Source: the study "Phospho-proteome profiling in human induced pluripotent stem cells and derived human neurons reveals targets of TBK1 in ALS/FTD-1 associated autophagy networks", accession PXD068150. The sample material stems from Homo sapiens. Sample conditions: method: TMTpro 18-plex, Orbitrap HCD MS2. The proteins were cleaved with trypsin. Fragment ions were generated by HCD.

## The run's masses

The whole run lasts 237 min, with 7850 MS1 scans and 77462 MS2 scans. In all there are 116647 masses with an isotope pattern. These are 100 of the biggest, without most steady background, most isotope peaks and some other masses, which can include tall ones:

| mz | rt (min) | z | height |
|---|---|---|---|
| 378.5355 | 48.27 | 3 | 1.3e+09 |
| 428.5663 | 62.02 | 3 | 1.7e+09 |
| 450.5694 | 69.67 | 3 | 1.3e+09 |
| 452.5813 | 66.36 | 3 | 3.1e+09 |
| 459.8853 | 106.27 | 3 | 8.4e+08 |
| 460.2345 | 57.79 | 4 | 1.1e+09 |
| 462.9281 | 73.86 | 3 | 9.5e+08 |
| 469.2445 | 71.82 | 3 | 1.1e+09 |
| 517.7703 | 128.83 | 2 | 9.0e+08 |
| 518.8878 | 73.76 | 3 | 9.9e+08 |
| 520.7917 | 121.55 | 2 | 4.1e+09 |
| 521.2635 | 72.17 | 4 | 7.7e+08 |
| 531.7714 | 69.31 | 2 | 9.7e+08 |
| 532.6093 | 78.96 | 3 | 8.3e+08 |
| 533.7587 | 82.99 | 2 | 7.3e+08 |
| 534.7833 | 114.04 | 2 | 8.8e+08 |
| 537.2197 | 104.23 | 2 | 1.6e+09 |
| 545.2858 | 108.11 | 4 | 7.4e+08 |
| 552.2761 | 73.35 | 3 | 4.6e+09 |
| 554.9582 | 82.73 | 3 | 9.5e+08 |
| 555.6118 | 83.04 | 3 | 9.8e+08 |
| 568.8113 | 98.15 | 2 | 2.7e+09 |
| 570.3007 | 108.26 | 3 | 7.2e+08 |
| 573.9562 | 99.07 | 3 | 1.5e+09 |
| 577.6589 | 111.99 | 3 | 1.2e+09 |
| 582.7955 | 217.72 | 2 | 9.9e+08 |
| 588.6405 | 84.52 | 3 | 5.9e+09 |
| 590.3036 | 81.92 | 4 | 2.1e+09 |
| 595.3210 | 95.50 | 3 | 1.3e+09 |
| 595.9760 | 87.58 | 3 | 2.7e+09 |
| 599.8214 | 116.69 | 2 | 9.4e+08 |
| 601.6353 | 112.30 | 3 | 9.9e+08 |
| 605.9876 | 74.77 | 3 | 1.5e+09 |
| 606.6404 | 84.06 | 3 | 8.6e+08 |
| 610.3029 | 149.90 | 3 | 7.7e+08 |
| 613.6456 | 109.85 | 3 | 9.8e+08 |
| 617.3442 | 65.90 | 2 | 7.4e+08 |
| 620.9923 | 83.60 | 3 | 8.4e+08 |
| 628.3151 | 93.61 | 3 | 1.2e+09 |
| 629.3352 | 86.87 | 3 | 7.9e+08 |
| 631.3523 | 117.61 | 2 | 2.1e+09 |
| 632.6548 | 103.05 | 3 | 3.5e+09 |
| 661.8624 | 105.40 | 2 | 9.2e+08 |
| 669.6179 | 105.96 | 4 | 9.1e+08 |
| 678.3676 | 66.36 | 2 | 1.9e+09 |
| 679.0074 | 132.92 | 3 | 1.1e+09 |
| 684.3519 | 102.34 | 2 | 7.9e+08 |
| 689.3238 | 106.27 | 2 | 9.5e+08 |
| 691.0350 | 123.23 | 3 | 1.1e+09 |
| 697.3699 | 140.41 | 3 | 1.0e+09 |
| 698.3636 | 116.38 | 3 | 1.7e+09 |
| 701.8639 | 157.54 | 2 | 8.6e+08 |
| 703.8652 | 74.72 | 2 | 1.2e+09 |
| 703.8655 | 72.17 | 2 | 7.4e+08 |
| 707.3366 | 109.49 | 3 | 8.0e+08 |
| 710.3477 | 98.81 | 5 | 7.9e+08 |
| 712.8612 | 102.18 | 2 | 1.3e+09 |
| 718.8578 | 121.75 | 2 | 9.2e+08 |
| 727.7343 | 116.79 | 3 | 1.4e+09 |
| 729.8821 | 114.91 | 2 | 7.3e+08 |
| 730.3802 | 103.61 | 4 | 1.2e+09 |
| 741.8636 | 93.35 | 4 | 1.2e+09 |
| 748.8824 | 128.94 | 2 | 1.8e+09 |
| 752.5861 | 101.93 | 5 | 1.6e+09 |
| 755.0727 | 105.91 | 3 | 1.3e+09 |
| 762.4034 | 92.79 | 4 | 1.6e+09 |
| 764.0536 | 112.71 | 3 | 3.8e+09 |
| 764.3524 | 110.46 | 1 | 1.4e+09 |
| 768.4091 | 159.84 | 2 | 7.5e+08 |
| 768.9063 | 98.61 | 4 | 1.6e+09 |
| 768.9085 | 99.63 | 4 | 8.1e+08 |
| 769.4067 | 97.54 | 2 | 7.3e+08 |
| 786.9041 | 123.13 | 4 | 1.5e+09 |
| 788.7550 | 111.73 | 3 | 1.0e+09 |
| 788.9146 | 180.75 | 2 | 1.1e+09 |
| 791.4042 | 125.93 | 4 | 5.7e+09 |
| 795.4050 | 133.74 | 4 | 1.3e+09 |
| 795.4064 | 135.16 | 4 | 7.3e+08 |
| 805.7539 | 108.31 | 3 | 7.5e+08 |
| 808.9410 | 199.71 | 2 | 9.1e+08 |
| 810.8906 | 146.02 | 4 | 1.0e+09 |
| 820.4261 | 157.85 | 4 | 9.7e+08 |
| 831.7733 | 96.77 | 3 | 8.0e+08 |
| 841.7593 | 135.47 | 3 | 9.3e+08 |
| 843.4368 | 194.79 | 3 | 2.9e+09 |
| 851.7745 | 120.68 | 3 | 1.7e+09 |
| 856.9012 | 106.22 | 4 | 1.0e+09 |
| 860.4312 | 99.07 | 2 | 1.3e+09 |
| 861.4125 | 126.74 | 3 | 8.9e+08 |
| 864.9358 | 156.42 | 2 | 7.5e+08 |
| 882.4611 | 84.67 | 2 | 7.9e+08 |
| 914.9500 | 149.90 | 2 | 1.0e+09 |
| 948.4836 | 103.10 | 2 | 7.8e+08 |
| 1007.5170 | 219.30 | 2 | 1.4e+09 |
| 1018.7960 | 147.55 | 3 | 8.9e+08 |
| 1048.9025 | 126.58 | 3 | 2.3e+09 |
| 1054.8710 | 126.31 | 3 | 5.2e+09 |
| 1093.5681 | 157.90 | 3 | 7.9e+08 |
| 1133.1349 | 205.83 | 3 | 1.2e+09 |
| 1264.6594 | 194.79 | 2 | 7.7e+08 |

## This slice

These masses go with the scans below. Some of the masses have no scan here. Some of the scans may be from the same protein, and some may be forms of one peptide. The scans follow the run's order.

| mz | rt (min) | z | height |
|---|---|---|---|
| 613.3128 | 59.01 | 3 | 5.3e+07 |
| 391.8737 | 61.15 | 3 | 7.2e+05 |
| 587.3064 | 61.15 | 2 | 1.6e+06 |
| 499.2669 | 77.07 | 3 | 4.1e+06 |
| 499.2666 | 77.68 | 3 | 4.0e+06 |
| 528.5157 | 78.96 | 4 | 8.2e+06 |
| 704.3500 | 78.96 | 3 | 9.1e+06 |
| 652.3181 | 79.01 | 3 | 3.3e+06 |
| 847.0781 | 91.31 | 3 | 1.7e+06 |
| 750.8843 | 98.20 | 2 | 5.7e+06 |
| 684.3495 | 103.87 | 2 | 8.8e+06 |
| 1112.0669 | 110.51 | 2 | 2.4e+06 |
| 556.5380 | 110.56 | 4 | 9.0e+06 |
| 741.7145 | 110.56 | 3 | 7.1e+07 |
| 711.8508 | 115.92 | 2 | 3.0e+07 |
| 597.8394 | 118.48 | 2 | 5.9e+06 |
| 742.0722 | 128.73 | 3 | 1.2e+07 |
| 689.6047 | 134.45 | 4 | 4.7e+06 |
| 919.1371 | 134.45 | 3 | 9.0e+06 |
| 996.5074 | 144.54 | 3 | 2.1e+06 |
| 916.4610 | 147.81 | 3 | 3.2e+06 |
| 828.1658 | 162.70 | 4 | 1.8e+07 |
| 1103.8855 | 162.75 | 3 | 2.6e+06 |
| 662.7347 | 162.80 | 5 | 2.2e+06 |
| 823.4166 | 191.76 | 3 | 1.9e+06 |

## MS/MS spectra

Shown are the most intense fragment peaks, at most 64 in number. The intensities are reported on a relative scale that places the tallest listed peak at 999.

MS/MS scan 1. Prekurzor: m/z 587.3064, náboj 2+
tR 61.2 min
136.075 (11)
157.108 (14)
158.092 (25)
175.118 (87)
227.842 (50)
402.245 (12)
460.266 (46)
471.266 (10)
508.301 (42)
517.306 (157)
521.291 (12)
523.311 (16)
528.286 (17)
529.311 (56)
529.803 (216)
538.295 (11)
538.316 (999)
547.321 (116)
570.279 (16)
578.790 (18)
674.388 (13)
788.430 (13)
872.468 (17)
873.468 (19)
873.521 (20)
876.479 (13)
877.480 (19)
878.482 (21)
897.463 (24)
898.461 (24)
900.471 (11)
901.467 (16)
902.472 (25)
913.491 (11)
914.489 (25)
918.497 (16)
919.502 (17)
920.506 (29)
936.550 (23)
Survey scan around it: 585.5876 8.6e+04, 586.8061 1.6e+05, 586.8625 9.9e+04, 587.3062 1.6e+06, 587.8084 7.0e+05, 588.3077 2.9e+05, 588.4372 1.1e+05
Matches:
  [TMTpro]-SRGS[Phospho]NLR - 0.85
Source protein: Large ribosomal subunit protein uL22 (RPL17, P18621)
Peaks accounted for:
  157.108 y1-H2O
  158.092 y1-NH3
  175.118 y1
  402.245 y3
  471.266 y4-H3PO4
  528.286 y5-H3PO4
  538.316 precursor-H3PO4 2+
  578.790 precursor-NH3 2+
  674.388 b4-H3PO4
  788.430 b5-H3PO4

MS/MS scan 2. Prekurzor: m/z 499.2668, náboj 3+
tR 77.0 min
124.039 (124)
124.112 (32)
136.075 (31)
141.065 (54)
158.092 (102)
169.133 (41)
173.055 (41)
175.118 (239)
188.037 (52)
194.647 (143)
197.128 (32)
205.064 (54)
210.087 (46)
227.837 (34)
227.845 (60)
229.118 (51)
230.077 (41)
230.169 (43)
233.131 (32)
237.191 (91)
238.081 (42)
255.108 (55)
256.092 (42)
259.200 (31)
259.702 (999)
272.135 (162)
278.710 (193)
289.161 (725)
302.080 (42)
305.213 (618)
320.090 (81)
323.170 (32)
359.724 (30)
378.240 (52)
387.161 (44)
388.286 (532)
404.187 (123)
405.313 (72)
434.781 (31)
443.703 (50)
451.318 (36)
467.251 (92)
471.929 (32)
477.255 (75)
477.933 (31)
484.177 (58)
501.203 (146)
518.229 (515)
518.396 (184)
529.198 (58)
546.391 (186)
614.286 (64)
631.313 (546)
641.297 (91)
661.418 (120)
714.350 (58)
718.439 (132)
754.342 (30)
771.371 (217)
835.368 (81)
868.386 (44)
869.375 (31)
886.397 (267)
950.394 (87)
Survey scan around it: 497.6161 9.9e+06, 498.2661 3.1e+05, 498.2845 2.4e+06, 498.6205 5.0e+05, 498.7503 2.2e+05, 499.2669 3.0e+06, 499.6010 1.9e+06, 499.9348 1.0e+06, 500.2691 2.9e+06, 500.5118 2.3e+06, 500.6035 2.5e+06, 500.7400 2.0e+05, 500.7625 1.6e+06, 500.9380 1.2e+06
Matches:
  K[TMTpro]IDGM[Oxidation]LNDNR - 0.85
  [TMTpro]-KIDGM[Oxidation]LNDNR - 0.10
Too few site-determining ions to place the modification firmly.
Source protein: Glutamine and serine-rich protein 1 (QSER1, Q2KHR3)
Fragments explained for the first candidate:
  158.092 y1-NH3
  173.055 int. DG
  175.118 y1
  205.064 int. GM[Oxidation]
  229.118 int. ID
  230.077 int. ND
  272.135 y2-NH3
  289.161 y2
  305.213 intact tag
  320.090 int. DGM[Oxidation]
  359.724 b4 2+
  387.161 y3-NH3
  404.187 y3
  405.313 a1
  477.933 precursor-CH4SO 3+
  501.203 y4-NH3
  518.229 y4
  518.396 a2
  546.391 b2
  614.286 y5-NH3
  631.313 y5
  661.418 b3
  714.350 y6-CH4SO
  718.439 b4
  771.371 y7-CH4SO
  835.368 y7
  886.397 y8-CH4SO
  950.394 y8

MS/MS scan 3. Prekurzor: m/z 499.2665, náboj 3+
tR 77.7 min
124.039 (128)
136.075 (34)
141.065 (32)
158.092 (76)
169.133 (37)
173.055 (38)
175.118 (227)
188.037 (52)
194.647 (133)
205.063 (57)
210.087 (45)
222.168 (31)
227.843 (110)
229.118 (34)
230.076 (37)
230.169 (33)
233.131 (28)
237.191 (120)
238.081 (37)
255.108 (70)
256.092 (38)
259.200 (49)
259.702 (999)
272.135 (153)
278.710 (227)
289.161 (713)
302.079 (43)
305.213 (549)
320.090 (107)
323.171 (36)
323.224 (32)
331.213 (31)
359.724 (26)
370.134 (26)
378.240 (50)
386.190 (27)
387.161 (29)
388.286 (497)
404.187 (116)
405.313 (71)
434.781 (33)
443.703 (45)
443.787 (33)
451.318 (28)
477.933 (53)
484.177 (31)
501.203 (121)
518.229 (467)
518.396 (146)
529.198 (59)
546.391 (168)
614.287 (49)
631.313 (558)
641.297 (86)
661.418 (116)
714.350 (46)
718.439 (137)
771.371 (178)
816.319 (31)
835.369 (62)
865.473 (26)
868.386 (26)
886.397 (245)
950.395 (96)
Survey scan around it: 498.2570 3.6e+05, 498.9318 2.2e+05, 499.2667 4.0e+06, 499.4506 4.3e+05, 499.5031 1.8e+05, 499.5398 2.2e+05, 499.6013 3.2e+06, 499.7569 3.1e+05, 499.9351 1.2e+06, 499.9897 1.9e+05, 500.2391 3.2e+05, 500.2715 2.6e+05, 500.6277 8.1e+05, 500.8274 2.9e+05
Same precursor as scan 2. Shared peaks include scan 2's b4 2+, y1, y2, y3, y4, y5, y7 and y8.
Matches:
  K[TMTpro]IDGM[Oxidation]LNDNR - 0.85
  [TMTpro]-KIDGM[Oxidation]LNDNR - 0.10
Too few site-determining ions to place the modification firmly.
Source protein: Glutamine and serine-rich protein 1 (QSER1, Q2KHR3)
Fragments explained for the first candidate:
  158.092 y1-NH3
  173.055 int. DG
  175.118 y1
  205.063 int. GM[Oxidation]
  229.118 int. ID
  230.076 int. ND
  272.135 y2-NH3
  289.161 y2
  305.213 intact tag
  320.090 int. DGM[Oxidation]
  331.213 b3 2+
  359.724 b4 2+
  387.161 y3-NH3
  404.187 y3
  405.313 a1
  477.933 precursor-CH4SO 3+
  501.203 y4-NH3
  518.229 y4
  518.396 a2
  546.391 b2
  614.287 y5-NH3
  631.313 y5
  661.418 b3
  714.350 y6-CH4SO
  718.439 b4
  771.371 y7-CH4SO
  835.369 y7
  865.473 b5
  886.397 y8-CH4SO
  950.395 y8

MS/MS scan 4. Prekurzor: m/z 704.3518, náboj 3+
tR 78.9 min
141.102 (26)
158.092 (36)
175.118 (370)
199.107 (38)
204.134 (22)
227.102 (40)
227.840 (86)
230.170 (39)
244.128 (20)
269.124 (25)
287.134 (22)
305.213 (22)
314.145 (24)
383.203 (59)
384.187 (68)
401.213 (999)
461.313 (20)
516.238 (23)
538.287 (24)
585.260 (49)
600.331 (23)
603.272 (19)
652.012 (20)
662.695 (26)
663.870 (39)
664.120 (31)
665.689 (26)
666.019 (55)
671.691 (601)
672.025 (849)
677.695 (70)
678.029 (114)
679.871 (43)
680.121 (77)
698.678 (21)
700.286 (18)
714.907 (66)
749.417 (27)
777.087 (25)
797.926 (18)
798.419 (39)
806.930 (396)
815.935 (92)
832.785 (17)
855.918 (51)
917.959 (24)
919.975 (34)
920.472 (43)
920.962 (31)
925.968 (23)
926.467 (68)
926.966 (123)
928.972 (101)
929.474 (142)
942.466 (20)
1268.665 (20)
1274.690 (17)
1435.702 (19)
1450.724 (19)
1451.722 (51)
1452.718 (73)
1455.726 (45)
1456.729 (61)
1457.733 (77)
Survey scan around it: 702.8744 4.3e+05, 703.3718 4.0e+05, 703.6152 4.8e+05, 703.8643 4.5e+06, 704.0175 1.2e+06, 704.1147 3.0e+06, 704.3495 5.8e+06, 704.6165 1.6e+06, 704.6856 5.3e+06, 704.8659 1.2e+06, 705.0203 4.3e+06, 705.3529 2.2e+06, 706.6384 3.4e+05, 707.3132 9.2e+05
Matches:
  [TMTpro]-RK[TMTpro]YQEDS[Phospho]DPER - 0.99
Source protein: RNA demethylase ALKBH5 (ALKBH5, Q6P6C2)
Peaks accounted for:
  158.092 y1-NH3
  175.118 y1
  199.107 int. PE-CO
  227.102 int. PE
  287.134 y2-NH3
  305.213 intact tag
  383.203 y3-H2O
  384.187 y3-NH3
  401.213 y3
  461.313 b1
  516.238 y4
  585.260 y5-H3PO4
  671.691 precursor-H3PO4 3+
  672.025 precursor-H3PO4 3+ M+1
  698.678 precursor-NH3 3+
  700.286 y6-H3PO4
  714.907 b6 2+
  749.417 b7-H3PO4 2+
  806.930 b8-H3PO4 2+
  855.918 b8 2+
  919.975 b10-H3PO4 2+
  920.472 b10-H3PO4 2+ M+1

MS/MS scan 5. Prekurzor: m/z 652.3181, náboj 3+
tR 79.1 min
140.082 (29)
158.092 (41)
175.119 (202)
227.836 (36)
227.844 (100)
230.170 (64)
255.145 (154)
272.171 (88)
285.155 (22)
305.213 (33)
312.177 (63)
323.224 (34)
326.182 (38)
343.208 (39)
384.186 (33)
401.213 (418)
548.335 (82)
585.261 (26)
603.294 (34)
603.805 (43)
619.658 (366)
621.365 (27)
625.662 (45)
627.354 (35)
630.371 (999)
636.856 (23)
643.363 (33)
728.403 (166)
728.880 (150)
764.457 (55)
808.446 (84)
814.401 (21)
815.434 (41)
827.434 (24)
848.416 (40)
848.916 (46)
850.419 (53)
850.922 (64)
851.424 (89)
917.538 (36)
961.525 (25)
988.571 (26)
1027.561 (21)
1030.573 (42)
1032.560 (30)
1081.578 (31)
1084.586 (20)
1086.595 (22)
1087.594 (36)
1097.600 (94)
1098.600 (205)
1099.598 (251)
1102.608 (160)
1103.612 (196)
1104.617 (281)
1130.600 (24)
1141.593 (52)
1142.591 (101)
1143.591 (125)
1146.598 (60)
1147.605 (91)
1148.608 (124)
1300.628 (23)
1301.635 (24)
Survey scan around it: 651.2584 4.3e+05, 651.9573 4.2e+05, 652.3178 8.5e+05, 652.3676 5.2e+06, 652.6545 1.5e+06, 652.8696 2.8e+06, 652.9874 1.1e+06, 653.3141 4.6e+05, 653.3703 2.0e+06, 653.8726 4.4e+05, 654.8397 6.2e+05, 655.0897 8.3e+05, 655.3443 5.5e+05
Relative to scan 4, the neutral mass is about 156.10 Da lighter. Shared peaks include scan 4's y1 and y3. Shifted by that mass, divided by the ion's charge: scan 4's b6 2+ to 636.856 (b5 2+ here).
Matches:
  [TMTpro]-K[TMTpro]YQEDS[Phospho]DPER - 0.90
Source protein: RNA demethylase ALKBH5 (ALKBH5, Q6P6C2)
Peaks accounted for:
  158.092 y1-NH3
  175.119 y1
  305.213 intact tag
  384.186 y3-NH3
  401.213 y3
  585.261 y5-H3PO4
  619.658 precursor-H3PO4 3+
  636.856 b5 2+
  728.880 b7-H3PO4 2+

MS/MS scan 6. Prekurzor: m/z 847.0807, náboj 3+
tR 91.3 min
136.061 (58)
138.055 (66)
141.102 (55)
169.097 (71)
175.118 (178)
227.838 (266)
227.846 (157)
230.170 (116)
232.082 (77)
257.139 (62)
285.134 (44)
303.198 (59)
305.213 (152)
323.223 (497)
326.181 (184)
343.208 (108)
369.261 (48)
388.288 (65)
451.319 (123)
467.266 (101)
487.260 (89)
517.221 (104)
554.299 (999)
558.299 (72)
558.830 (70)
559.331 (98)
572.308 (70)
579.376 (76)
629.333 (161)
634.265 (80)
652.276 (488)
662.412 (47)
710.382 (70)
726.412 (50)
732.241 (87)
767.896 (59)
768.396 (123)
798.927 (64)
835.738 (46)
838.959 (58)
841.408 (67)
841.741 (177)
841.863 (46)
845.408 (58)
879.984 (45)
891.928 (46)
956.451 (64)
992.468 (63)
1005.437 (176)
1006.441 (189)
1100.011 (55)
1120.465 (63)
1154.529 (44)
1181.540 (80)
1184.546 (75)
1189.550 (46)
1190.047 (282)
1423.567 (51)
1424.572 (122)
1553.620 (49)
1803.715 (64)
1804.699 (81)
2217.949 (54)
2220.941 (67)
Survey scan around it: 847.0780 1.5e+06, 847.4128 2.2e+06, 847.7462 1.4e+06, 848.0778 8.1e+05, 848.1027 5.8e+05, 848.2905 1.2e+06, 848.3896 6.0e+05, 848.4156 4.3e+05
Matches:
  [TMTpro]-K[TMTpro]SYESSEDC[Carbamidomethyl]SEAAGSPAR - 0.99
Source protein: RNA demethylase ALKBH5 (ALKBH5, Q6P6C2)
Peaks accounted for:
  175.118 y1
  305.213 intact tag
  326.181 y3-NH3
  343.208 y3
  369.261 b1 2+
  487.260 y5
  558.299 y6
  558.830 b4 2+
  629.333 y7
  710.382 b7 2+
  767.896 b8 2+
  841.408 precursor-NH3 3+
  841.741 precursor-NH3 3+ M+1
  845.408 y9
  1005.437 y10
  1006.441 y10 M+1
  1120.465 y11
  1423.567 y14

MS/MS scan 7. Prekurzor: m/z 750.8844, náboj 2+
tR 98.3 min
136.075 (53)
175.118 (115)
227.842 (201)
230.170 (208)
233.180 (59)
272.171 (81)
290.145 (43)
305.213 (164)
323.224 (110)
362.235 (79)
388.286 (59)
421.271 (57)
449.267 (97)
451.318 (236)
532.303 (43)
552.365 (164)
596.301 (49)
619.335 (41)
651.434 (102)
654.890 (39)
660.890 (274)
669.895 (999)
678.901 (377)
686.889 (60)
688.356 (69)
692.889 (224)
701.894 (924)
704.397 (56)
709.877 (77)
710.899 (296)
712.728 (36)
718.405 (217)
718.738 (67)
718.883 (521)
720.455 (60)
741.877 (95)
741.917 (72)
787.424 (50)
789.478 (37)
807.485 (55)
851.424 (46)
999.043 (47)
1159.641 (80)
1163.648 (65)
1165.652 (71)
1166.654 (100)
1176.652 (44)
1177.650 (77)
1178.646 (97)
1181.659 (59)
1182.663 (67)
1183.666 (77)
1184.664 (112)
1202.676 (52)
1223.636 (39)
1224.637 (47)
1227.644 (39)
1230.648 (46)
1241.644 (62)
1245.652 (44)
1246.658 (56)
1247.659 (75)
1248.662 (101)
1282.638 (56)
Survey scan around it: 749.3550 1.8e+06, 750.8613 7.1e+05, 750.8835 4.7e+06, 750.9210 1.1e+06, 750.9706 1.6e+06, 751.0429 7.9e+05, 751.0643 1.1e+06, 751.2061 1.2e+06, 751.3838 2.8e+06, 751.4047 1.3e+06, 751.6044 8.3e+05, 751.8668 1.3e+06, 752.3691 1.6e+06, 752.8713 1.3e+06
Matches:
  [TMTpro]-GSM[Oxidation]SS[Phospho]VTK[TMTpro] - 0.80
  [TMTpro]-GSM[Oxidation]S[Phospho]SVTK[TMTpro] - 0.20
Too few site-determining ions to place the modification firmly.
Source protein: Semaphorin-6A (SEMA6A, Q9H2E6)
Fragments explained for the first candidate:
  305.213 intact tag
  362.235 b1
  421.271 a2
  449.267 b2
  451.318 y1
  532.303 b3-CH4SO
  552.365 y2
  596.301 b3
  619.335 b4-CH4SO
  651.434 y3
  701.894 precursor-H3PO4 2+
  718.883 precursor-CH4SO 2+
  720.455 y4-H3PO4
  741.877 precursor-H2O 2+
  807.485 y5-H3PO4
  851.424 b6-H3PO4

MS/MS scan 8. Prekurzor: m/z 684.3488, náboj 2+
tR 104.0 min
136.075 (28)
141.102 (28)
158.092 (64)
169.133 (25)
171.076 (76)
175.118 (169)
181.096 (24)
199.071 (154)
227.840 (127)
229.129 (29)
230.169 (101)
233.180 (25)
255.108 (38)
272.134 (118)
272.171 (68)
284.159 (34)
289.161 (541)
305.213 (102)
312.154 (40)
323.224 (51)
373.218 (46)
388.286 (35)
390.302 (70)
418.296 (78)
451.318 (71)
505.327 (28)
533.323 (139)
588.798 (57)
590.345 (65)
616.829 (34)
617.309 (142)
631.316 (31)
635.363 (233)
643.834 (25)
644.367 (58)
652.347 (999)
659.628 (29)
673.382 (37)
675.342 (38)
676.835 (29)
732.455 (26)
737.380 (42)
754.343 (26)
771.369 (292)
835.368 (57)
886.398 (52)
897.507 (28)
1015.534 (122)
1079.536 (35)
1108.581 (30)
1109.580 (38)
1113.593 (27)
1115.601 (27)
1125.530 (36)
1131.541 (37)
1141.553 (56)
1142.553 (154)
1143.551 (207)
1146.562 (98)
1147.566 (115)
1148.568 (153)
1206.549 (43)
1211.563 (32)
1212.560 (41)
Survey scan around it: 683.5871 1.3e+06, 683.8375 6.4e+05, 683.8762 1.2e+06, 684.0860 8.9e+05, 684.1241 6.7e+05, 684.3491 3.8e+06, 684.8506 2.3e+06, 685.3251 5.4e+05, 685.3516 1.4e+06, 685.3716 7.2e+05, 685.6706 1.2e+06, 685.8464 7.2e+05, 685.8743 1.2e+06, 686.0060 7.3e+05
Relative to scan 3, the neutral mass is about 128.09 Da lighter. Recurring here: that scan's y1, y2, y5 and y7. Shifted by that mass: scan 3's b2 to 418.296 (b1 here), b3 to 533.323 (b2 here), b4 to 590.345 (b3 here), b5 to 737.380 (b4 here).
Matches:
  [TMTpro]-IDGM[Oxidation]LNDNR - 0.99
Source protein: Glutamine and serine-rich protein 1 (QSER1, Q2KHR3)
Peaks accounted for:
  158.092 y1-NH3
  175.118 y1
  272.134 y2-NH3
  289.161 y2
  305.213 intact tag
  390.302 a1
  418.296 b1
  505.327 a2
  533.323 b2
  590.345 b3
  631.316 y5
  652.347 precursor-CH4SO 2+
  673.382 b4-CH4SO
  675.342 precursor-H2O 2+
  737.380 b4
  771.369 y7-CH4SO
  835.368 y7
  886.398 y8-CH4SO
  1015.534 b7-CH4SO
  1079.536 b7

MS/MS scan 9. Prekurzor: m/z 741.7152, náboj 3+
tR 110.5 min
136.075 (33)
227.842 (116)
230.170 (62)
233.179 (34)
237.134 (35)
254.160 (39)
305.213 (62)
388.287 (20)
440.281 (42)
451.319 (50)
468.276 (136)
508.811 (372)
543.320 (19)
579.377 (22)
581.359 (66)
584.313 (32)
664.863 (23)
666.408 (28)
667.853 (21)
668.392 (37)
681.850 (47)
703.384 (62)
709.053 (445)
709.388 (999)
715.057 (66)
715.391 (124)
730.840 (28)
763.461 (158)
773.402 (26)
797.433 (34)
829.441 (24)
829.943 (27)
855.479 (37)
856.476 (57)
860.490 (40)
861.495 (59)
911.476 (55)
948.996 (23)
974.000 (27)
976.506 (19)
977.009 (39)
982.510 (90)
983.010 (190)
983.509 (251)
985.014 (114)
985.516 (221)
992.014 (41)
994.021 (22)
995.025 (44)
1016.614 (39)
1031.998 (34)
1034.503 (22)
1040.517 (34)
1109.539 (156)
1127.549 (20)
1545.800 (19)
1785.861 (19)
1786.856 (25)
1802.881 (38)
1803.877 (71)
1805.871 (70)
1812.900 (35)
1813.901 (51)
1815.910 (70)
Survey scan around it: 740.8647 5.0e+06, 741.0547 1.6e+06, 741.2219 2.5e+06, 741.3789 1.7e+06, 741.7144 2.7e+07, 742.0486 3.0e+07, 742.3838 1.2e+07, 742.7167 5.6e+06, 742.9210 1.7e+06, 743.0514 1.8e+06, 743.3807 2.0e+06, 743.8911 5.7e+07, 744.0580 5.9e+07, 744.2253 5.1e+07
Matches:
  [TMTpro]-YISENES[Phospho]PRPSQK[TMTpro] - 0.99
Source protein: Ubiquitin carboxyl-terminal hydrolase 1 (USP1, O94782)
Peaks accounted for:
  136.075 imm(Y)
  305.213 intact tag
  440.281 a1
  451.319 y1
  468.276 b1
  508.811 y6 2+
  543.320 y7-H3PO4 2+
  579.377 y2
  581.359 b2
  664.863 y9-H3PO4 2+
  666.408 y3
  668.392 b3
  681.850 b9-H3PO4 2+
  709.053 precursor-H3PO4 3+
  709.388 precursor-H3PO4 3+ M+1
  730.840 b9 2+
  763.461 y4
  797.433 b4
  829.441 y12-H3PO4 2+
  829.943 y12-H3PO4 2+ M+1
  911.476 b5
  1016.614 y6
  1040.517 b6
  1109.539 b7-H3PO4

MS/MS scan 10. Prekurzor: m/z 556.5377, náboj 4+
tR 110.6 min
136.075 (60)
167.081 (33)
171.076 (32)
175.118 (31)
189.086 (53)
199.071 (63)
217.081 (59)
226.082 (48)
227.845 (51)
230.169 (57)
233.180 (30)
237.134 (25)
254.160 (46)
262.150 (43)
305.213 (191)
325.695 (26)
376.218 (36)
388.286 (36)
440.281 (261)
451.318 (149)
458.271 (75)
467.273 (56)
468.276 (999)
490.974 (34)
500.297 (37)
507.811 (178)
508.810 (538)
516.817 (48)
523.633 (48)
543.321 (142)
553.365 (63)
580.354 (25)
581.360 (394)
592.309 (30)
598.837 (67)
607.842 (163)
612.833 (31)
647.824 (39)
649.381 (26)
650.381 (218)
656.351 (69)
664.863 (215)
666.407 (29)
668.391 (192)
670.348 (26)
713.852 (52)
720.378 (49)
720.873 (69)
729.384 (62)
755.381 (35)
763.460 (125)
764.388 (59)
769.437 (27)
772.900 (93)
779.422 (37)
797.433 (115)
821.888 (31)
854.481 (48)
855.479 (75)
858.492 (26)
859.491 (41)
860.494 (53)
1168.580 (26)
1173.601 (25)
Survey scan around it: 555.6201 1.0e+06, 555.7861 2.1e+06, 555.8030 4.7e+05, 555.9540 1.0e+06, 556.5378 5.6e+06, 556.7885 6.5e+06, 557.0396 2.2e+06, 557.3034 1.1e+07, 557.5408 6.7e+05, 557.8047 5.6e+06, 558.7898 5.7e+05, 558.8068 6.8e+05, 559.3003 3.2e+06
Same neutral mass as scan 9, in a different charge state and at about the same time. Shared peaks include that scan's b1, b2, b3, b4, y1, y3, y4 and y6 2+.
Matches:
  [TMTpro]-YISENES[Phospho]PRPSQK[TMTpro] - 0.99
Source protein: Ubiquitin carboxyl-terminal hydrolase 1 (USP1, O94782)
Peaks accounted for:
  136.075 imm(Y)
  189.086 int. SE-CO
  199.071 int. SE-H2O
  217.081 int. SE
  254.160 int. PR
  305.213 intact tag
  440.281 a1
  451.318 y1
  468.276 b1
  500.297 y6-NH3 2+
  508.810 y6 2+
  543.321 y7-H3PO4 2+
  553.365 a2
  581.360 b2
  592.309 y7 2+
  607.842 y8-H3PO4 2+
  647.824 y8-H2O 2+
  649.381 y3-NH3
  650.381 b3-H2O
  664.863 y9-H3PO4 2+
  666.407 y3
  668.391 b3
  713.852 y9 2+
  729.384 y10-H3PO4 2+
  763.460 y4
  769.437 a4
  772.900 y11-H3PO4 2+
  779.422 b4-H2O
  797.433 b4
  821.888 y11 2+

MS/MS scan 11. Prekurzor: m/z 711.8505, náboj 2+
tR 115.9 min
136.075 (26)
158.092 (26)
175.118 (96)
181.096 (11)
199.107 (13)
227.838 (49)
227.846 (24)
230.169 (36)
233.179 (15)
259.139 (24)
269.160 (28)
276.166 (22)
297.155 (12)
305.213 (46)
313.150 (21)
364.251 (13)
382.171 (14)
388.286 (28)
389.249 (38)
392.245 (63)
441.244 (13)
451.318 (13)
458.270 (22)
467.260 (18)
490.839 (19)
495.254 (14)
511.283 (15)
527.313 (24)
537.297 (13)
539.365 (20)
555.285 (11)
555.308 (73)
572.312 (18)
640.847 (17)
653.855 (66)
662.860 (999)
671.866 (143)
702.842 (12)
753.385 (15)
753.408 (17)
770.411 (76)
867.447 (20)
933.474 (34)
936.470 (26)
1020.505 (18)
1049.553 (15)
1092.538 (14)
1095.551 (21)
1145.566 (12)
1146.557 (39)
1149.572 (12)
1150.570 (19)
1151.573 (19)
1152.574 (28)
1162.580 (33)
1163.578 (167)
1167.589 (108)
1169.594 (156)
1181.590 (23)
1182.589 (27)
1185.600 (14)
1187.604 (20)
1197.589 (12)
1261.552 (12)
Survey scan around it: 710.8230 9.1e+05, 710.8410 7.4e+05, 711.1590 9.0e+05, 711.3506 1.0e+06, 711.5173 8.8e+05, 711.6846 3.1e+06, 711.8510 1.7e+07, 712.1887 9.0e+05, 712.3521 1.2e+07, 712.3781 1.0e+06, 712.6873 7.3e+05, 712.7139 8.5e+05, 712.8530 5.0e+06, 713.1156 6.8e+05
Matches:
  [TMTpro]-SYPTNS[Phospho]LTR - 0.99
Source protein: Semaphorin-6A (SEMA6A, Q9H2E6)
Peaks accounted for:
  136.075 imm(Y)
  158.092 y1-NH3
  175.118 y1
  181.096 int. PT-H2O
  199.107 int. PT
  259.139 y2-NH3
  276.166 y2
  305.213 intact tag
  313.150 int. PTN
  364.251 a1
  389.249 y3
  392.245 b1
  458.270 y4-H3PO4
  527.313 a2
  537.297 b2-H2O
  555.308 b2
  572.312 y5-H3PO4
  662.860 precursor-H3PO4 2+
  702.842 precursor-H2O 2+
  753.408 b4
  770.411 y7-H3PO4
  867.447 b5
  933.474 y8-H3PO4
  936.470 b6-H3PO4
  1049.553 b7-H3PO4

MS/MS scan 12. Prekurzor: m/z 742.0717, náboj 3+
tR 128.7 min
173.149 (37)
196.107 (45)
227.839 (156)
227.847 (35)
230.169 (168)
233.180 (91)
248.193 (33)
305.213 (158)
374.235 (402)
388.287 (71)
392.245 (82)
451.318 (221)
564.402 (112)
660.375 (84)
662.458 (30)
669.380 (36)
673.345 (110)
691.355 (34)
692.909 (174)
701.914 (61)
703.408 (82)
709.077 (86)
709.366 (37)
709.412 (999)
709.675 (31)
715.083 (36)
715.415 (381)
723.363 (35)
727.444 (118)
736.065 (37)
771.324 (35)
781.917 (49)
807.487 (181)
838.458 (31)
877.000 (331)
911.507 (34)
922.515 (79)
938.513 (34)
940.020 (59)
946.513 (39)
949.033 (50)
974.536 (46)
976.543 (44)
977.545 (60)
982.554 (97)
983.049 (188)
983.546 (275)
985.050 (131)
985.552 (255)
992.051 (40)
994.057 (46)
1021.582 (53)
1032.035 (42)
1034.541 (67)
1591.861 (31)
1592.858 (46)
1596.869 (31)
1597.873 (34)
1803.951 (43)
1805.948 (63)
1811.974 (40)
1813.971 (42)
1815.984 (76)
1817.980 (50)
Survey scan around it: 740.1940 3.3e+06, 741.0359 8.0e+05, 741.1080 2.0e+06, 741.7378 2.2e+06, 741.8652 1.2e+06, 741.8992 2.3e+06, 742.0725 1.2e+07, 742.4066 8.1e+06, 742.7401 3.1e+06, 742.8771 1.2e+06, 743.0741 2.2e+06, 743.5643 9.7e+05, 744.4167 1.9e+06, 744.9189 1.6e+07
Matches:
  [TMTpro]-S[Phospho]PSDK[TMTpro]VDNELK[TMTpro] - 0.95
Source protein: Glutamine and serine-rich protein 1 (QSER1, Q2KHR3)
Peaks accounted for:
  305.213 intact tag
  451.318 y1
  564.402 y2
  660.375 b7-H3PO4 2+
  673.345 b4-H3PO4
  709.366 b7 2+
  709.412 precursor-H3PO4 3+
  727.444 y7 2+
  736.065 precursor-H2O 3+
  771.324 b4
  781.917 b9-H3PO4 2+
  807.487 y4
  838.458 b10-H3PO4 2+
  877.000 y10 2+
  922.515 y5
  946.513 int. PSDK[TMTpro]VD
  1021.582 y6

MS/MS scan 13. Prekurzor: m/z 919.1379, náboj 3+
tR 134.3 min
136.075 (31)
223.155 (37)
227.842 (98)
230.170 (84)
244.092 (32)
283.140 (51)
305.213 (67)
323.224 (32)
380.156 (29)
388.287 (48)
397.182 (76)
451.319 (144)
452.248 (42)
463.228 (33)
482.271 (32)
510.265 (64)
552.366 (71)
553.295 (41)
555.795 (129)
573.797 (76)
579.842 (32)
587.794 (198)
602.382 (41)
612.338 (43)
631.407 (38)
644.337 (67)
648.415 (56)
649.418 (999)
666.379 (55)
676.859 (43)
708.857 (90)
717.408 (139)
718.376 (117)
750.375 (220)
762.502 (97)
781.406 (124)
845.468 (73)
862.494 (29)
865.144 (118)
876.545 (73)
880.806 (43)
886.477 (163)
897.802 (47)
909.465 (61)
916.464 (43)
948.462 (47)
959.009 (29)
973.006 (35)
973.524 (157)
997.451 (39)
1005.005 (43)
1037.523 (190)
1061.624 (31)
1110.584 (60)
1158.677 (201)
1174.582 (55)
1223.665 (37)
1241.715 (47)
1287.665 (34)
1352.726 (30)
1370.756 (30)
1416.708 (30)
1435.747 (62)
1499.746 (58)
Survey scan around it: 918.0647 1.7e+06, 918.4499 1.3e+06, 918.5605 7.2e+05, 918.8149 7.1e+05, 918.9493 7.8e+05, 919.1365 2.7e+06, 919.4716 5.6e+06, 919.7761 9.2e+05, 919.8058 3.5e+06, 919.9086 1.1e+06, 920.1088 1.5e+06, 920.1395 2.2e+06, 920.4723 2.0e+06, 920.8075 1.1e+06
Matches:
  [TMTpro]-M[Oxidation]TLDQQHIET[Phospho]PGQNIPTK[TMTpro] - 0.99
Source protein: Glutamine and serine-rich protein 1 (QSER1, Q2KHR3)
Peaks accounted for:
  244.092 int. DQ
  283.140 int. PGQ
  305.213 intact tag
  397.182 int. PGQN
  451.319 y1
  452.248 b1
  510.265 int. PGQNI
  552.366 y2
  553.295 b2
  579.842 y8 2+
  587.794 b7 2+
  602.382 b3-CH4SO
  631.407 y3-H2O
  644.337 b8 2+
  649.418 y3
  666.379 b3
  708.857 b9 2+
  717.408 b4-CH4SO
  750.375 b10-H3PO4 2+
  762.502 y4
  781.406 b4
  845.468 b5-CH4SO
  876.545 y5
  886.477 precursor-H3PO4 3+
  897.802 precursor-CH4SO 3+
  909.465 b5
  948.462 b14-H3PO4 2+
  973.524 b6-CH4SO
  997.451 b14 2+
  1005.005 b15-H3PO4 2+
  1037.523 b6
  1061.624 y7
  1110.584 b7-CH4SO
  1158.677 y8
  1174.582 b7
  1223.665 b8-CH4SO
  1241.715 y9-H3PO4
  1287.665 b8
  1370.756 y10-H3PO4
  1416.708 b9
  1499.746 b10-H3PO4

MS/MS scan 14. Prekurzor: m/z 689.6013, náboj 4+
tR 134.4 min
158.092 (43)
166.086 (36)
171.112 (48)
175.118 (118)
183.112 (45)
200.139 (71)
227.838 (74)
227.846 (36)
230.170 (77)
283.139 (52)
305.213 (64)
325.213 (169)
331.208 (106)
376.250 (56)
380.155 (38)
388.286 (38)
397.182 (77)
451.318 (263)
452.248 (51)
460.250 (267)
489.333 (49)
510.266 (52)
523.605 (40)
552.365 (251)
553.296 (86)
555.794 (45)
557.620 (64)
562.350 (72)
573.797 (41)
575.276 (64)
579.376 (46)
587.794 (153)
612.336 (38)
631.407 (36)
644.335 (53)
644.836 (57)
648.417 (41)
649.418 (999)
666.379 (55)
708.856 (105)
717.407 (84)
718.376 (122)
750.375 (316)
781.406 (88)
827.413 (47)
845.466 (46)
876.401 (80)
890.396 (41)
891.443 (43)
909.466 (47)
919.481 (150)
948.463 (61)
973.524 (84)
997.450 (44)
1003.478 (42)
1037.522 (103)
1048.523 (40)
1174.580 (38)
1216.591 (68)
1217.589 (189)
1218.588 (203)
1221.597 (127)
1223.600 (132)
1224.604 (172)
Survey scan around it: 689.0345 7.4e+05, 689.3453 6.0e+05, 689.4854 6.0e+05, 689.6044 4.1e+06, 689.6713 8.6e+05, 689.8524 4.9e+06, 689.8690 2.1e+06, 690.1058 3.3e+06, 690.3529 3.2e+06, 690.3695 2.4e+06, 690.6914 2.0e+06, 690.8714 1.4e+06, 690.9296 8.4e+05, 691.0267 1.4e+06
Same neutral mass as scan 13, in a different charge state and at about the same time. The peaks in common include that scan's b7, b7 2+, b8 2+, b9 2+, b14 2+, y1, y2 and y3.
Matches:
  [TMTpro]-M[Oxidation]TLDQQHIET[Phospho]PGQNIPTK[TMTpro] - 0.90
Source protein: Glutamine and serine-rich protein 1 (QSER1, Q2KHR3)
Peaks accounted for:
  283.139 int. PGQ
  305.213 intact tag
  325.213 y3 2+
  397.182 int. PGQN
  451.318 y1
  452.248 b1
  510.266 int. PGQNI
  552.365 y2
  553.296 b2
  587.794 b7 2+
  631.407 y3-H2O
  644.335 b8 2+
  644.836 b8 2+ M+1
  649.418 y3
  666.379 b3
  708.856 b9 2+
  717.407 b4-CH4SO
  750.375 b10-H3PO4 2+
  781.406 b4
  827.413 b12-H3PO4 2+
  845.466 b5-CH4SO
  876.401 b12 2+
  909.466 b5
  948.463 b14-H3PO4 2+
  973.524 b6-CH4SO
  997.450 b14 2+
  1037.522 b6
  1174.580 b7

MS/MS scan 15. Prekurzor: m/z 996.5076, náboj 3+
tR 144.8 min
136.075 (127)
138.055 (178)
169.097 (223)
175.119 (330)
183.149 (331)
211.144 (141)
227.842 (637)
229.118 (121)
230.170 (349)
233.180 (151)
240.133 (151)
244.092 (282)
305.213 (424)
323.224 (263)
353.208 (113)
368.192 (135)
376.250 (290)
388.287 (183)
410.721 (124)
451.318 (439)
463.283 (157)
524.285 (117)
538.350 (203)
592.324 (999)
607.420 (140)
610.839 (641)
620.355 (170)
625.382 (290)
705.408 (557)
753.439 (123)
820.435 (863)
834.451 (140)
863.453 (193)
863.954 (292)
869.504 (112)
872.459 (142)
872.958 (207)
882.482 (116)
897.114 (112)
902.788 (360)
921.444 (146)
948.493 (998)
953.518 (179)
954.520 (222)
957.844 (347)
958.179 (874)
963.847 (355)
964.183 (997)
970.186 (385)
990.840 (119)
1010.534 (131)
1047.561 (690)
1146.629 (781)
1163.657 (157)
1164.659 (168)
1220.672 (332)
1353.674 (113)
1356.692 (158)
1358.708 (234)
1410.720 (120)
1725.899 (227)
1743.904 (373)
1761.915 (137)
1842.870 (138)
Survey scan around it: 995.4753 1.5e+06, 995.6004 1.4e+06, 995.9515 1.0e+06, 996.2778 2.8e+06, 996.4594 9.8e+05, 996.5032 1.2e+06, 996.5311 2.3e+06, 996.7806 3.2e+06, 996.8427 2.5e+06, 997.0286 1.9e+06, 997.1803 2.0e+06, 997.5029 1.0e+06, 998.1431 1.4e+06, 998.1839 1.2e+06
Matches:
  [TMTpro]-ASEIDQVVPAAQSS[Phospho]PINC[Carbamidomethyl]EK[TMTpro]R - 0.85
  [TMTpro]-ASEIDQVVPAAQS[Phospho]SPINC[Carbamidomethyl]EK[TMTpro]R - 0.10
Too few site-determining ions to place the modification firmly.
Source protein: Ubiquitin carboxyl-terminal hydrolase 1 (USP1, O94782)
Fragments explained for the first candidate:
  169.097 int. PA
  175.119 y1
  183.149 int. PI-CO
  211.144 int. PI
  229.118 int. ID
  240.133 int. PAA
  244.092 int. DQ
  305.213 intact tag
  368.192 int. PAAQ
  376.250 b1
  463.283 b2
  592.324 b3
  607.420 y2
  610.839 y7 2+
  705.408 b4
  820.435 b5
  872.459 y13-H3PO4 2+
  872.958 y13-H3PO4 2+ M+1
  921.444 y13 2+
  948.493 b6
  963.847 precursor-H3PO4 3+
  964.183 precursor-H3PO4 3+ M+1
  990.840 precursor-NH3 3+
  1010.534 y5
  1047.561 b7
  1146.629 b8
  1220.672 y7
  1743.904 y13-H3PO4

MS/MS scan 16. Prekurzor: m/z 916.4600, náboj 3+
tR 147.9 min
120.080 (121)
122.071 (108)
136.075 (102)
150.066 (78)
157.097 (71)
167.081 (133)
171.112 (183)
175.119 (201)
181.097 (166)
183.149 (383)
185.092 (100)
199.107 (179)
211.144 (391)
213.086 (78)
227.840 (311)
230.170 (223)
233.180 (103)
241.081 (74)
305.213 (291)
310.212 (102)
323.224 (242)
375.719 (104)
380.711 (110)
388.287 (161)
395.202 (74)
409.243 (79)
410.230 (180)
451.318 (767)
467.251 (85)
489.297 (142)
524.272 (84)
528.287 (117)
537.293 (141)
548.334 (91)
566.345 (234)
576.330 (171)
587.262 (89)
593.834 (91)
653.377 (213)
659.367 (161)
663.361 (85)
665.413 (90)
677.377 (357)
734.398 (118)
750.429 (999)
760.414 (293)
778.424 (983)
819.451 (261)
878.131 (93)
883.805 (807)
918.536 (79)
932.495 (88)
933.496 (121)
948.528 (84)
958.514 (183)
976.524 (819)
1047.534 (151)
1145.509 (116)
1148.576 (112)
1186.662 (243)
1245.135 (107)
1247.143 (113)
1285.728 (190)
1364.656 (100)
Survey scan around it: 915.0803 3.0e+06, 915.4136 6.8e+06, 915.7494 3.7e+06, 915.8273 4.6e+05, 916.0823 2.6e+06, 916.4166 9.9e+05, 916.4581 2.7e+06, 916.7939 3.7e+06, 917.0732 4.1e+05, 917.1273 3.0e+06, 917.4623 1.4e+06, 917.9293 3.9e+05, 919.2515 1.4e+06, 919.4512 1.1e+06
Matches:
  [TMTpro]-PSSTTPTPLVSETGGNS[Phospho]PSDK[TMTpro] - 0.99
Source protein: Glutamine and serine-rich protein 1 (QSER1, Q2KHR3)
Peaks accounted for:
  157.097 int. PS-CO
  167.081 int. PS-H2O
  171.112 int. TP-CO
  181.097 int. TP-H2O
  183.149 int. PL-CO
  185.092 int. PS
  199.107 int. TP
  211.144 int. PL
  305.213 intact tag
  310.212 int. PLV
  375.719 y4 2+
  409.243 int. PTPL
  410.230 y5-H3PO4 2+
  451.318 y1
  467.251 y6-H3PO4 2+
  489.297 b2
  524.272 y8-H3PO4 2+
  548.334 a3
  566.345 y2
  576.330 b3
  653.377 y3
  659.367 b4-H2O
  677.377 b4
  750.429 y4
  760.414 b5-H2O
  778.424 b5
  819.451 y5-H3PO4
  883.805 precursor-H3PO4 3+
  933.496 y6-H3PO4
  948.528 a7
  958.514 b7-H2O
  976.524 b7
  1047.534 y8-H3PO4
  1145.509 y8
  1148.576 y9-H3PO4
  1186.662 b9
  1285.728 b10
  1364.656 y11-H3PO4

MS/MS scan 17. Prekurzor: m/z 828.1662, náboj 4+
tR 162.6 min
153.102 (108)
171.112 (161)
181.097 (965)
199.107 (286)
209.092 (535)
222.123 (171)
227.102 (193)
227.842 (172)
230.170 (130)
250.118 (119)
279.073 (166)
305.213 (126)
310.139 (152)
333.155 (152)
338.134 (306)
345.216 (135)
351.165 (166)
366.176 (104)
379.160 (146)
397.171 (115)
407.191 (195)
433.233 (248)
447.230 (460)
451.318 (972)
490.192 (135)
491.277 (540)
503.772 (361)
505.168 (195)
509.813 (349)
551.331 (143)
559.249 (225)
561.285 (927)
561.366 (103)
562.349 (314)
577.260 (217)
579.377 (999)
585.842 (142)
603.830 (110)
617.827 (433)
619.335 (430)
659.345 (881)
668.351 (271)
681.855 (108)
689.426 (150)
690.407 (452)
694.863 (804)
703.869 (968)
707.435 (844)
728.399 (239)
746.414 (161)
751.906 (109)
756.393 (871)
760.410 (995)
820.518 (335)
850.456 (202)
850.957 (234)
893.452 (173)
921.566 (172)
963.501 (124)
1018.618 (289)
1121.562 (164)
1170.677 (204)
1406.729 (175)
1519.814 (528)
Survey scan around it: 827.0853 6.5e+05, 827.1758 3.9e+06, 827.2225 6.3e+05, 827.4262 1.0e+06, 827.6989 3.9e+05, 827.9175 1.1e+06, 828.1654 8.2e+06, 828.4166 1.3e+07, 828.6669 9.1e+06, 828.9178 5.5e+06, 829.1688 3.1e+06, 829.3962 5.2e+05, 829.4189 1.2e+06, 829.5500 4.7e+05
Matches:
  [TMTpro]-ADQHHLDLTALPT[Phospho]PEST[Phospho]PTLQQK[TMTpro] - 0.85
  [TMTpro]-ADQHHLDLTALPT[Phospho]PES[Phospho]TPTLQQK[TMTpro] - 0.10
Too few site-determining ions to place the modification firmly.
Source protein: Semaphorin-6A (SEMA6A, Q9H2E6)
Fragments explained for the first candidate:
  171.112 int. PT-CO
  181.097 int. PT-H2O
  199.107 int. PT
  209.092 int. PE-H2O
  227.102 int. PE
  279.073 int. PT[Phospho]
  305.213 intact tag
  366.176 int. HLD
  447.230 b5 2+
  451.318 y1
  491.277 b2
  503.772 b6 2+
  505.168 int. PT[Phospho]PE
  509.813 y6 2+
  551.331 y7-H3PO4 2+
  561.285 b7 2+
  561.366 y2-H2O
  562.349 y2-NH3
  579.377 y2
  617.827 b8 2+
  619.335 b3
  659.345 b9-H2O 2+
  668.351 b9 2+
  689.426 y3-H2O
  690.407 y3-NH3
  694.863 b10-H2O 2+
  703.869 b10 2+
  707.435 y3
  728.399 a4
  756.393 b4
  760.410 b11 2+
  820.518 y4
  850.456 b13-H3PO4 2+
  850.957 b13-H3PO4 2+ M+1
  893.452 b5
  921.566 y5
  963.501 b15-H3PO4 2+
  1018.618 y6
  1121.562 b7
  1406.729 b10
  1519.814 b11

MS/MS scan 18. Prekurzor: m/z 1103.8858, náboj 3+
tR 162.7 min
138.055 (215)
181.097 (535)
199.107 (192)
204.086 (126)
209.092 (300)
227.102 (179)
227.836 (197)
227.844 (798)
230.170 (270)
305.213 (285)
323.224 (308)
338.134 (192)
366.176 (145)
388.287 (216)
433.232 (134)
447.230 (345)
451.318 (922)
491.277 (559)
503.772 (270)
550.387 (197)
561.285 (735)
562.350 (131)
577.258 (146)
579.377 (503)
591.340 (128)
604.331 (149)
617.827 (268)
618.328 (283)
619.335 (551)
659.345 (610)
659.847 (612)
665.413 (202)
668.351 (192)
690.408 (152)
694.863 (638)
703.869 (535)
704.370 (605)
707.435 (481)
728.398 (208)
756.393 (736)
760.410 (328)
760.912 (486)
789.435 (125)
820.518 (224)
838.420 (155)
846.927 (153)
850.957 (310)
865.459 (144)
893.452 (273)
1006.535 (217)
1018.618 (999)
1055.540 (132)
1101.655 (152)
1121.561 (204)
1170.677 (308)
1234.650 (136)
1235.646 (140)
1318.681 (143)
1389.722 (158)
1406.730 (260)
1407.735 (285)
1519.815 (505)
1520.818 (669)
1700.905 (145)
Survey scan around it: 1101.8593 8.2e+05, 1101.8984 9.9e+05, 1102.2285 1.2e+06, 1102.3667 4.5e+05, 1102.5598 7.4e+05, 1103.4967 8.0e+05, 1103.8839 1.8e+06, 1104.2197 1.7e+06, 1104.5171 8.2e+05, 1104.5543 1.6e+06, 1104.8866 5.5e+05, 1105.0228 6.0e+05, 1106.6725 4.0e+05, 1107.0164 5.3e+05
The same neutral mass as scan 17, in a different charge state and at about the same time. A modification may sit on another residue here, which would move the fragments between the two sites. Shared peaks include that scan's b10 2+, b11, b11 2+, y1, y2, y3, y4 and y6.
Matches:
  [TMTpro]-ADQHHLDLTALPTPES[Phospho]T[Phospho]PTLQQK[TMTpro] - 0.75
  [TMTpro]-ADQHHLDLTALPT[Phospho]PEST[Phospho]PTLQQK[TMTpro] - 0.20
Too few site-determining ions to place the modification firmly.
Source protein: Semaphorin-6A (SEMA6A, Q9H2E6)
Fragments explained for the first candidate:
  181.097 int. PT-H2O
  199.107 int. PT
  209.092 int. PE-H2O
  227.102 int. PE
  305.213 intact tag
  366.176 int. HLD
  447.230 b5 2+
  451.318 y1
  491.277 b2
  503.772 b6 2+
  561.285 b7 2+
  562.350 y2-NH3
  579.377 y2
  591.340 a3
  617.827 b8 2+
  618.328 b8 2+ M+1
  619.335 b3
  659.345 b9-H2O 2+
  659.847 b9-H2O 2+ M+1
  668.351 b9 2+
  690.408 y3-NH3
  694.863 b10-H2O 2+
  703.869 b10 2+
  704.370 b10 2+ M+1
  707.435 y3
  728.398 a4
  756.393 b4
  760.410 b11 2+
  760.912 b11 2+ M+1
  820.518 y4
  846.927 y12-H3PO4 2+
  865.459 a5
  893.452 b5
  1006.535 b6
  1018.618 y6
  1101.655 y7-H3PO4
  1121.561 b7
  1234.650 b8
  1235.646 b8 M+1
  1406.730 b10
  1407.735 b10 M+1
  1519.815 b11
  1520.818 b11 M+1

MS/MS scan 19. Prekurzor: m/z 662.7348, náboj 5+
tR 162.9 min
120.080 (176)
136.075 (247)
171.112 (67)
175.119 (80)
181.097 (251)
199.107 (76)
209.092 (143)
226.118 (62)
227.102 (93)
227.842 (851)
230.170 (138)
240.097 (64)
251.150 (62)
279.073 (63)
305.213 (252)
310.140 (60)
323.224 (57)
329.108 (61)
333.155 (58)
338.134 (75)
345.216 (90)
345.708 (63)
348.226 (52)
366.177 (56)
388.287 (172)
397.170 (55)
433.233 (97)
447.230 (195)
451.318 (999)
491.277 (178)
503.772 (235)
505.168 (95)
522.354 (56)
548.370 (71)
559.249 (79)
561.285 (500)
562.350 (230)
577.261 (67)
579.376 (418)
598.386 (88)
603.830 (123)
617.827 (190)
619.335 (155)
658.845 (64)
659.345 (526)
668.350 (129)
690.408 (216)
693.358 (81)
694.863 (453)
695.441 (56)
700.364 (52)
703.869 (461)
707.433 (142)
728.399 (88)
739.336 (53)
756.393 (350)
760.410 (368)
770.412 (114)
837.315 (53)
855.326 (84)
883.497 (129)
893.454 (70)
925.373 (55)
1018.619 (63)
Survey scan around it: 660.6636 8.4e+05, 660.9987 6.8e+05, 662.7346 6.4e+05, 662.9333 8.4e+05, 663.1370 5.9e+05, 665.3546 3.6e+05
Matches:
  [TMTpro]-ADQHHLDLTALPT[Phospho]PEST[Phospho]PTLQQK[TMTpro] - 0.40
  [TMTpro]-ADQHHLDLTALPTPES[Phospho]T[Phospho]PTLQQK[TMTpro] - 0.30
  [TMTpro]-ADQHHLDLTALPT[Phospho]PES[Phospho]TPTLQQK[TMTpro] - 0.20
Too few site-determining ions to place the modification firmly.
Source protein: Semaphorin-6A (SEMA6A, Q9H2E6)
Fragments explained for the first candidate:
  171.112 int. PT-CO
  181.097 int. PT-H2O
  199.107 int. PT
  209.092 int. PE-H2O
  227.102 int. PE
  251.150 int. HL
  279.073 int. PT[Phospho]
  305.213 intact tag
  345.708 y3-NH3 2+
  366.177 int. HLD
  447.230 b5 2+
  451.318 y1
  491.277 b2
  503.772 b6 2+
  505.168 int. PT[Phospho]PE
  561.285 b7 2+
  562.350 y2-NH3
  579.376 y2
  617.827 b8 2+
  619.335 b3
  659.345 b9-H2O 2+
  668.350 b9 2+
  690.408 y3-NH3
  694.863 b10-H2O 2+
  703.869 b10 2+
  707.433 y3
  728.399 a4
  756.393 b4
  760.410 b11 2+
  893.454 b5
  1018.619 y6

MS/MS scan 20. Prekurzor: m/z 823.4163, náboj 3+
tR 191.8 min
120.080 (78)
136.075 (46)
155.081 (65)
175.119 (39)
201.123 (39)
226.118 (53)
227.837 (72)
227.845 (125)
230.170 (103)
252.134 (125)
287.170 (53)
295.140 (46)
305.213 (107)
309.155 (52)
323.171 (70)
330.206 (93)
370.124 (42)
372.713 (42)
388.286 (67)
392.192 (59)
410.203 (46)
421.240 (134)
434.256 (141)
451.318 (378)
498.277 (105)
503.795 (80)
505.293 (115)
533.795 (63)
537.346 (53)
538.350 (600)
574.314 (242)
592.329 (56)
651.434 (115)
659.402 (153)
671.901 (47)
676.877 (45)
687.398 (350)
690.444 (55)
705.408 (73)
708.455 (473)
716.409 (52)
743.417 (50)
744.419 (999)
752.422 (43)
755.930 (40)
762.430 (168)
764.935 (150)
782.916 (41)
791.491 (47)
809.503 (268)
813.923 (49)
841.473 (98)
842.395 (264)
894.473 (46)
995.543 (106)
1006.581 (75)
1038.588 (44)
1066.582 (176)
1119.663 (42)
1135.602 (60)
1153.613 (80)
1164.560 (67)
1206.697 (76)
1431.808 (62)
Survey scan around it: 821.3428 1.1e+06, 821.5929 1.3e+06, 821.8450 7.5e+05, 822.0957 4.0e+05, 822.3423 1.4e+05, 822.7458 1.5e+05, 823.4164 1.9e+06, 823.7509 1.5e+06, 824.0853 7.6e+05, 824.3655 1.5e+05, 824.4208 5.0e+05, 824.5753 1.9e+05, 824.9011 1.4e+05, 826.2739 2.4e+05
Matches:
  [TMTpro]-EAS[Phospho]LGPPGASLS[Phospho]QTGLSK[TMTpro] - 0.98
Source protein: Semaphorin-6A (SEMA6A, Q9H2E6)
Peaks accounted for:
  155.081 int. GP
  201.123 int. SL
  226.118 int. PGA
  252.134 int. GPP
  305.213 intact tag
  309.155 int. GPPG
  323.171 int. PPGA
  410.203 int. PPGAS
  434.256 b1
  451.318 y1
  503.795 y7-H3PO4 2+
  505.293 b2
  538.350 y2
  574.314 b3-H3PO4
  651.434 y3
  687.398 b4-H3PO4
  690.444 y4-H2O
  708.455 y4
  716.409 y12-H3PO4 2+
  744.419 b5-H3PO4
  764.935 y13-H3PO4 2+
  791.491 y5-H2O
  809.503 y5
  813.923 y13 2+
  841.473 b6-H3PO4
  842.395 b5
  995.543 b8-H3PO4
  1006.581 y7-H3PO4
  1066.582 b9-H3PO4
  1119.663 y8-H3PO4
  1153.613 b10-H3PO4
  1164.560 b9
  1206.697 y9-H3PO4
  1431.808 y12-H3PO4

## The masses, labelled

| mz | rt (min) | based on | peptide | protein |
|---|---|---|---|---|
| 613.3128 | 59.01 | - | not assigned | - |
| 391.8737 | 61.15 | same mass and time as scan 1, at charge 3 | [TMTpro]-SRGS[Phospho]NLR | RPL17 |
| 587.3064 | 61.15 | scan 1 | [TMTpro]-SRGS[Phospho]NLR | RPL17 |
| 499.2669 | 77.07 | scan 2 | K[TMTpro]IDGM[Oxidation]LNDNR (site uncertain) | QSER1 |
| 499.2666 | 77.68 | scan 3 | K[TMTpro]IDGM[Oxidation]LNDNR (site uncertain) | QSER1 |
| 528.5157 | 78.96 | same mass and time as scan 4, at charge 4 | [TMTpro]-RK[TMTpro]YQEDS[Phospho]DPER | ALKBH5 |
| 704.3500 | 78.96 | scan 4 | [TMTpro]-RK[TMTpro]YQEDS[Phospho]DPER | ALKBH5 |
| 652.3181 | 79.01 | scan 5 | [TMTpro]-K[TMTpro]YQEDS[Phospho]DPER | ALKBH5 |
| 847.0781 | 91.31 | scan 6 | [TMTpro]-K[TMTpro]SYESSEDC[Carbamidomethyl]SEAAGSPAR | ALKBH5 |
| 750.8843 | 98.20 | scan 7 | [TMTpro]-GSM[Oxidation]SS[Phospho]VTK[TMTpro] (site uncertain) | SEMA6A |
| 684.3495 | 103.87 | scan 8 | [TMTpro]-IDGM[Oxidation]LNDNR | QSER1 |
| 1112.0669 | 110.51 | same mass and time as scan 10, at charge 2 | [TMTpro]-YISENES[Phospho]PRPSQK[TMTpro] | USP1 |
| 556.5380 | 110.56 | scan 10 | [TMTpro]-YISENES[Phospho]PRPSQK[TMTpro] | USP1 |
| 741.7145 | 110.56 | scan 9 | [TMTpro]-YISENES[Phospho]PRPSQK[TMTpro] | USP1 |
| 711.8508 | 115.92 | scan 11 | [TMTpro]-SYPTNS[Phospho]LTR | SEMA6A |
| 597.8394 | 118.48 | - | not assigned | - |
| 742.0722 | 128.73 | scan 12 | [TMTpro]-S[Phospho]PSDK[TMTpro]VDNELK[TMTpro] | QSER1 |
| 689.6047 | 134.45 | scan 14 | [TMTpro]-M[Oxidation]TLDQQHIET[Phospho]PGQNIPTK[TMTpro] | QSER1 |
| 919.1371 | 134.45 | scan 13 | [TMTpro]-M[Oxidation]TLDQQHIET[Phospho]PGQNIPTK[TMTpro] | QSER1 |
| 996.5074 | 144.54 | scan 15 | [TMTpro]-ASEIDQVVPAAQSS[Phospho]PINC[Carbamidomethyl]EK[TMTpro]R (site uncertain) | USP1 |
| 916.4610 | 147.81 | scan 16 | [TMTpro]-PSSTTPTPLVSETGGNS[Phospho]PSDK[TMTpro] | QSER1 |
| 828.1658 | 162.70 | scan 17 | [TMTpro]-ADQHHLDLTALPT[Phospho]PEST[Phospho]PTLQQK[TMTpro] (site uncertain) | SEMA6A |
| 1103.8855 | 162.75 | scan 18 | [TMTpro]-ADQHHLDLTALPTPES[Phospho]T[Phospho]PTLQQK[TMTpro] (site uncertain) | SEMA6A |
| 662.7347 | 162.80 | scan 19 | [TMTpro]-ADQHHLDLTALPT[Phospho]PEST[Phospho]PTLQQK[TMTpro] (site uncertain) | SEMA6A |
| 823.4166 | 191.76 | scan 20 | [TMTpro]-EAS[Phospho]LGPPGASLS[Phospho]QTGLSK[TMTpro] | SEMA6A |

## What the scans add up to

- Scans 2, 3, 8, 12, 13, 14 and 16: 5 peptides of Glutamine and serine-rich protein 1 (QSER1, Q2KHR3). These scans cover residues 940-957, 1195-1221 and 1583-1592 of its 1735 residues.
- Scans 4, 5 and 6: 3 peptides of RNA demethylase ALKBH5 (ALKBH5, Q6P6C2). These scans cover residues 58-68 and 370-387 of its 394 residues.
- Scans 7, 11, 17, 18, 19 and 20: 4 peptides of Semaphorin-6A (SEMA6A, Q9H2E6). These scans cover residues 697-704, 745-767, 885-902 and 919-927 of its 1030 residues.
- Scans 9, 10 and 15: 2 peptides of Ubiquitin carboxyl-terminal hydrolase 1 (USP1, O94782). These scans cover residues 54-74 and 321-333 of its 785 residues.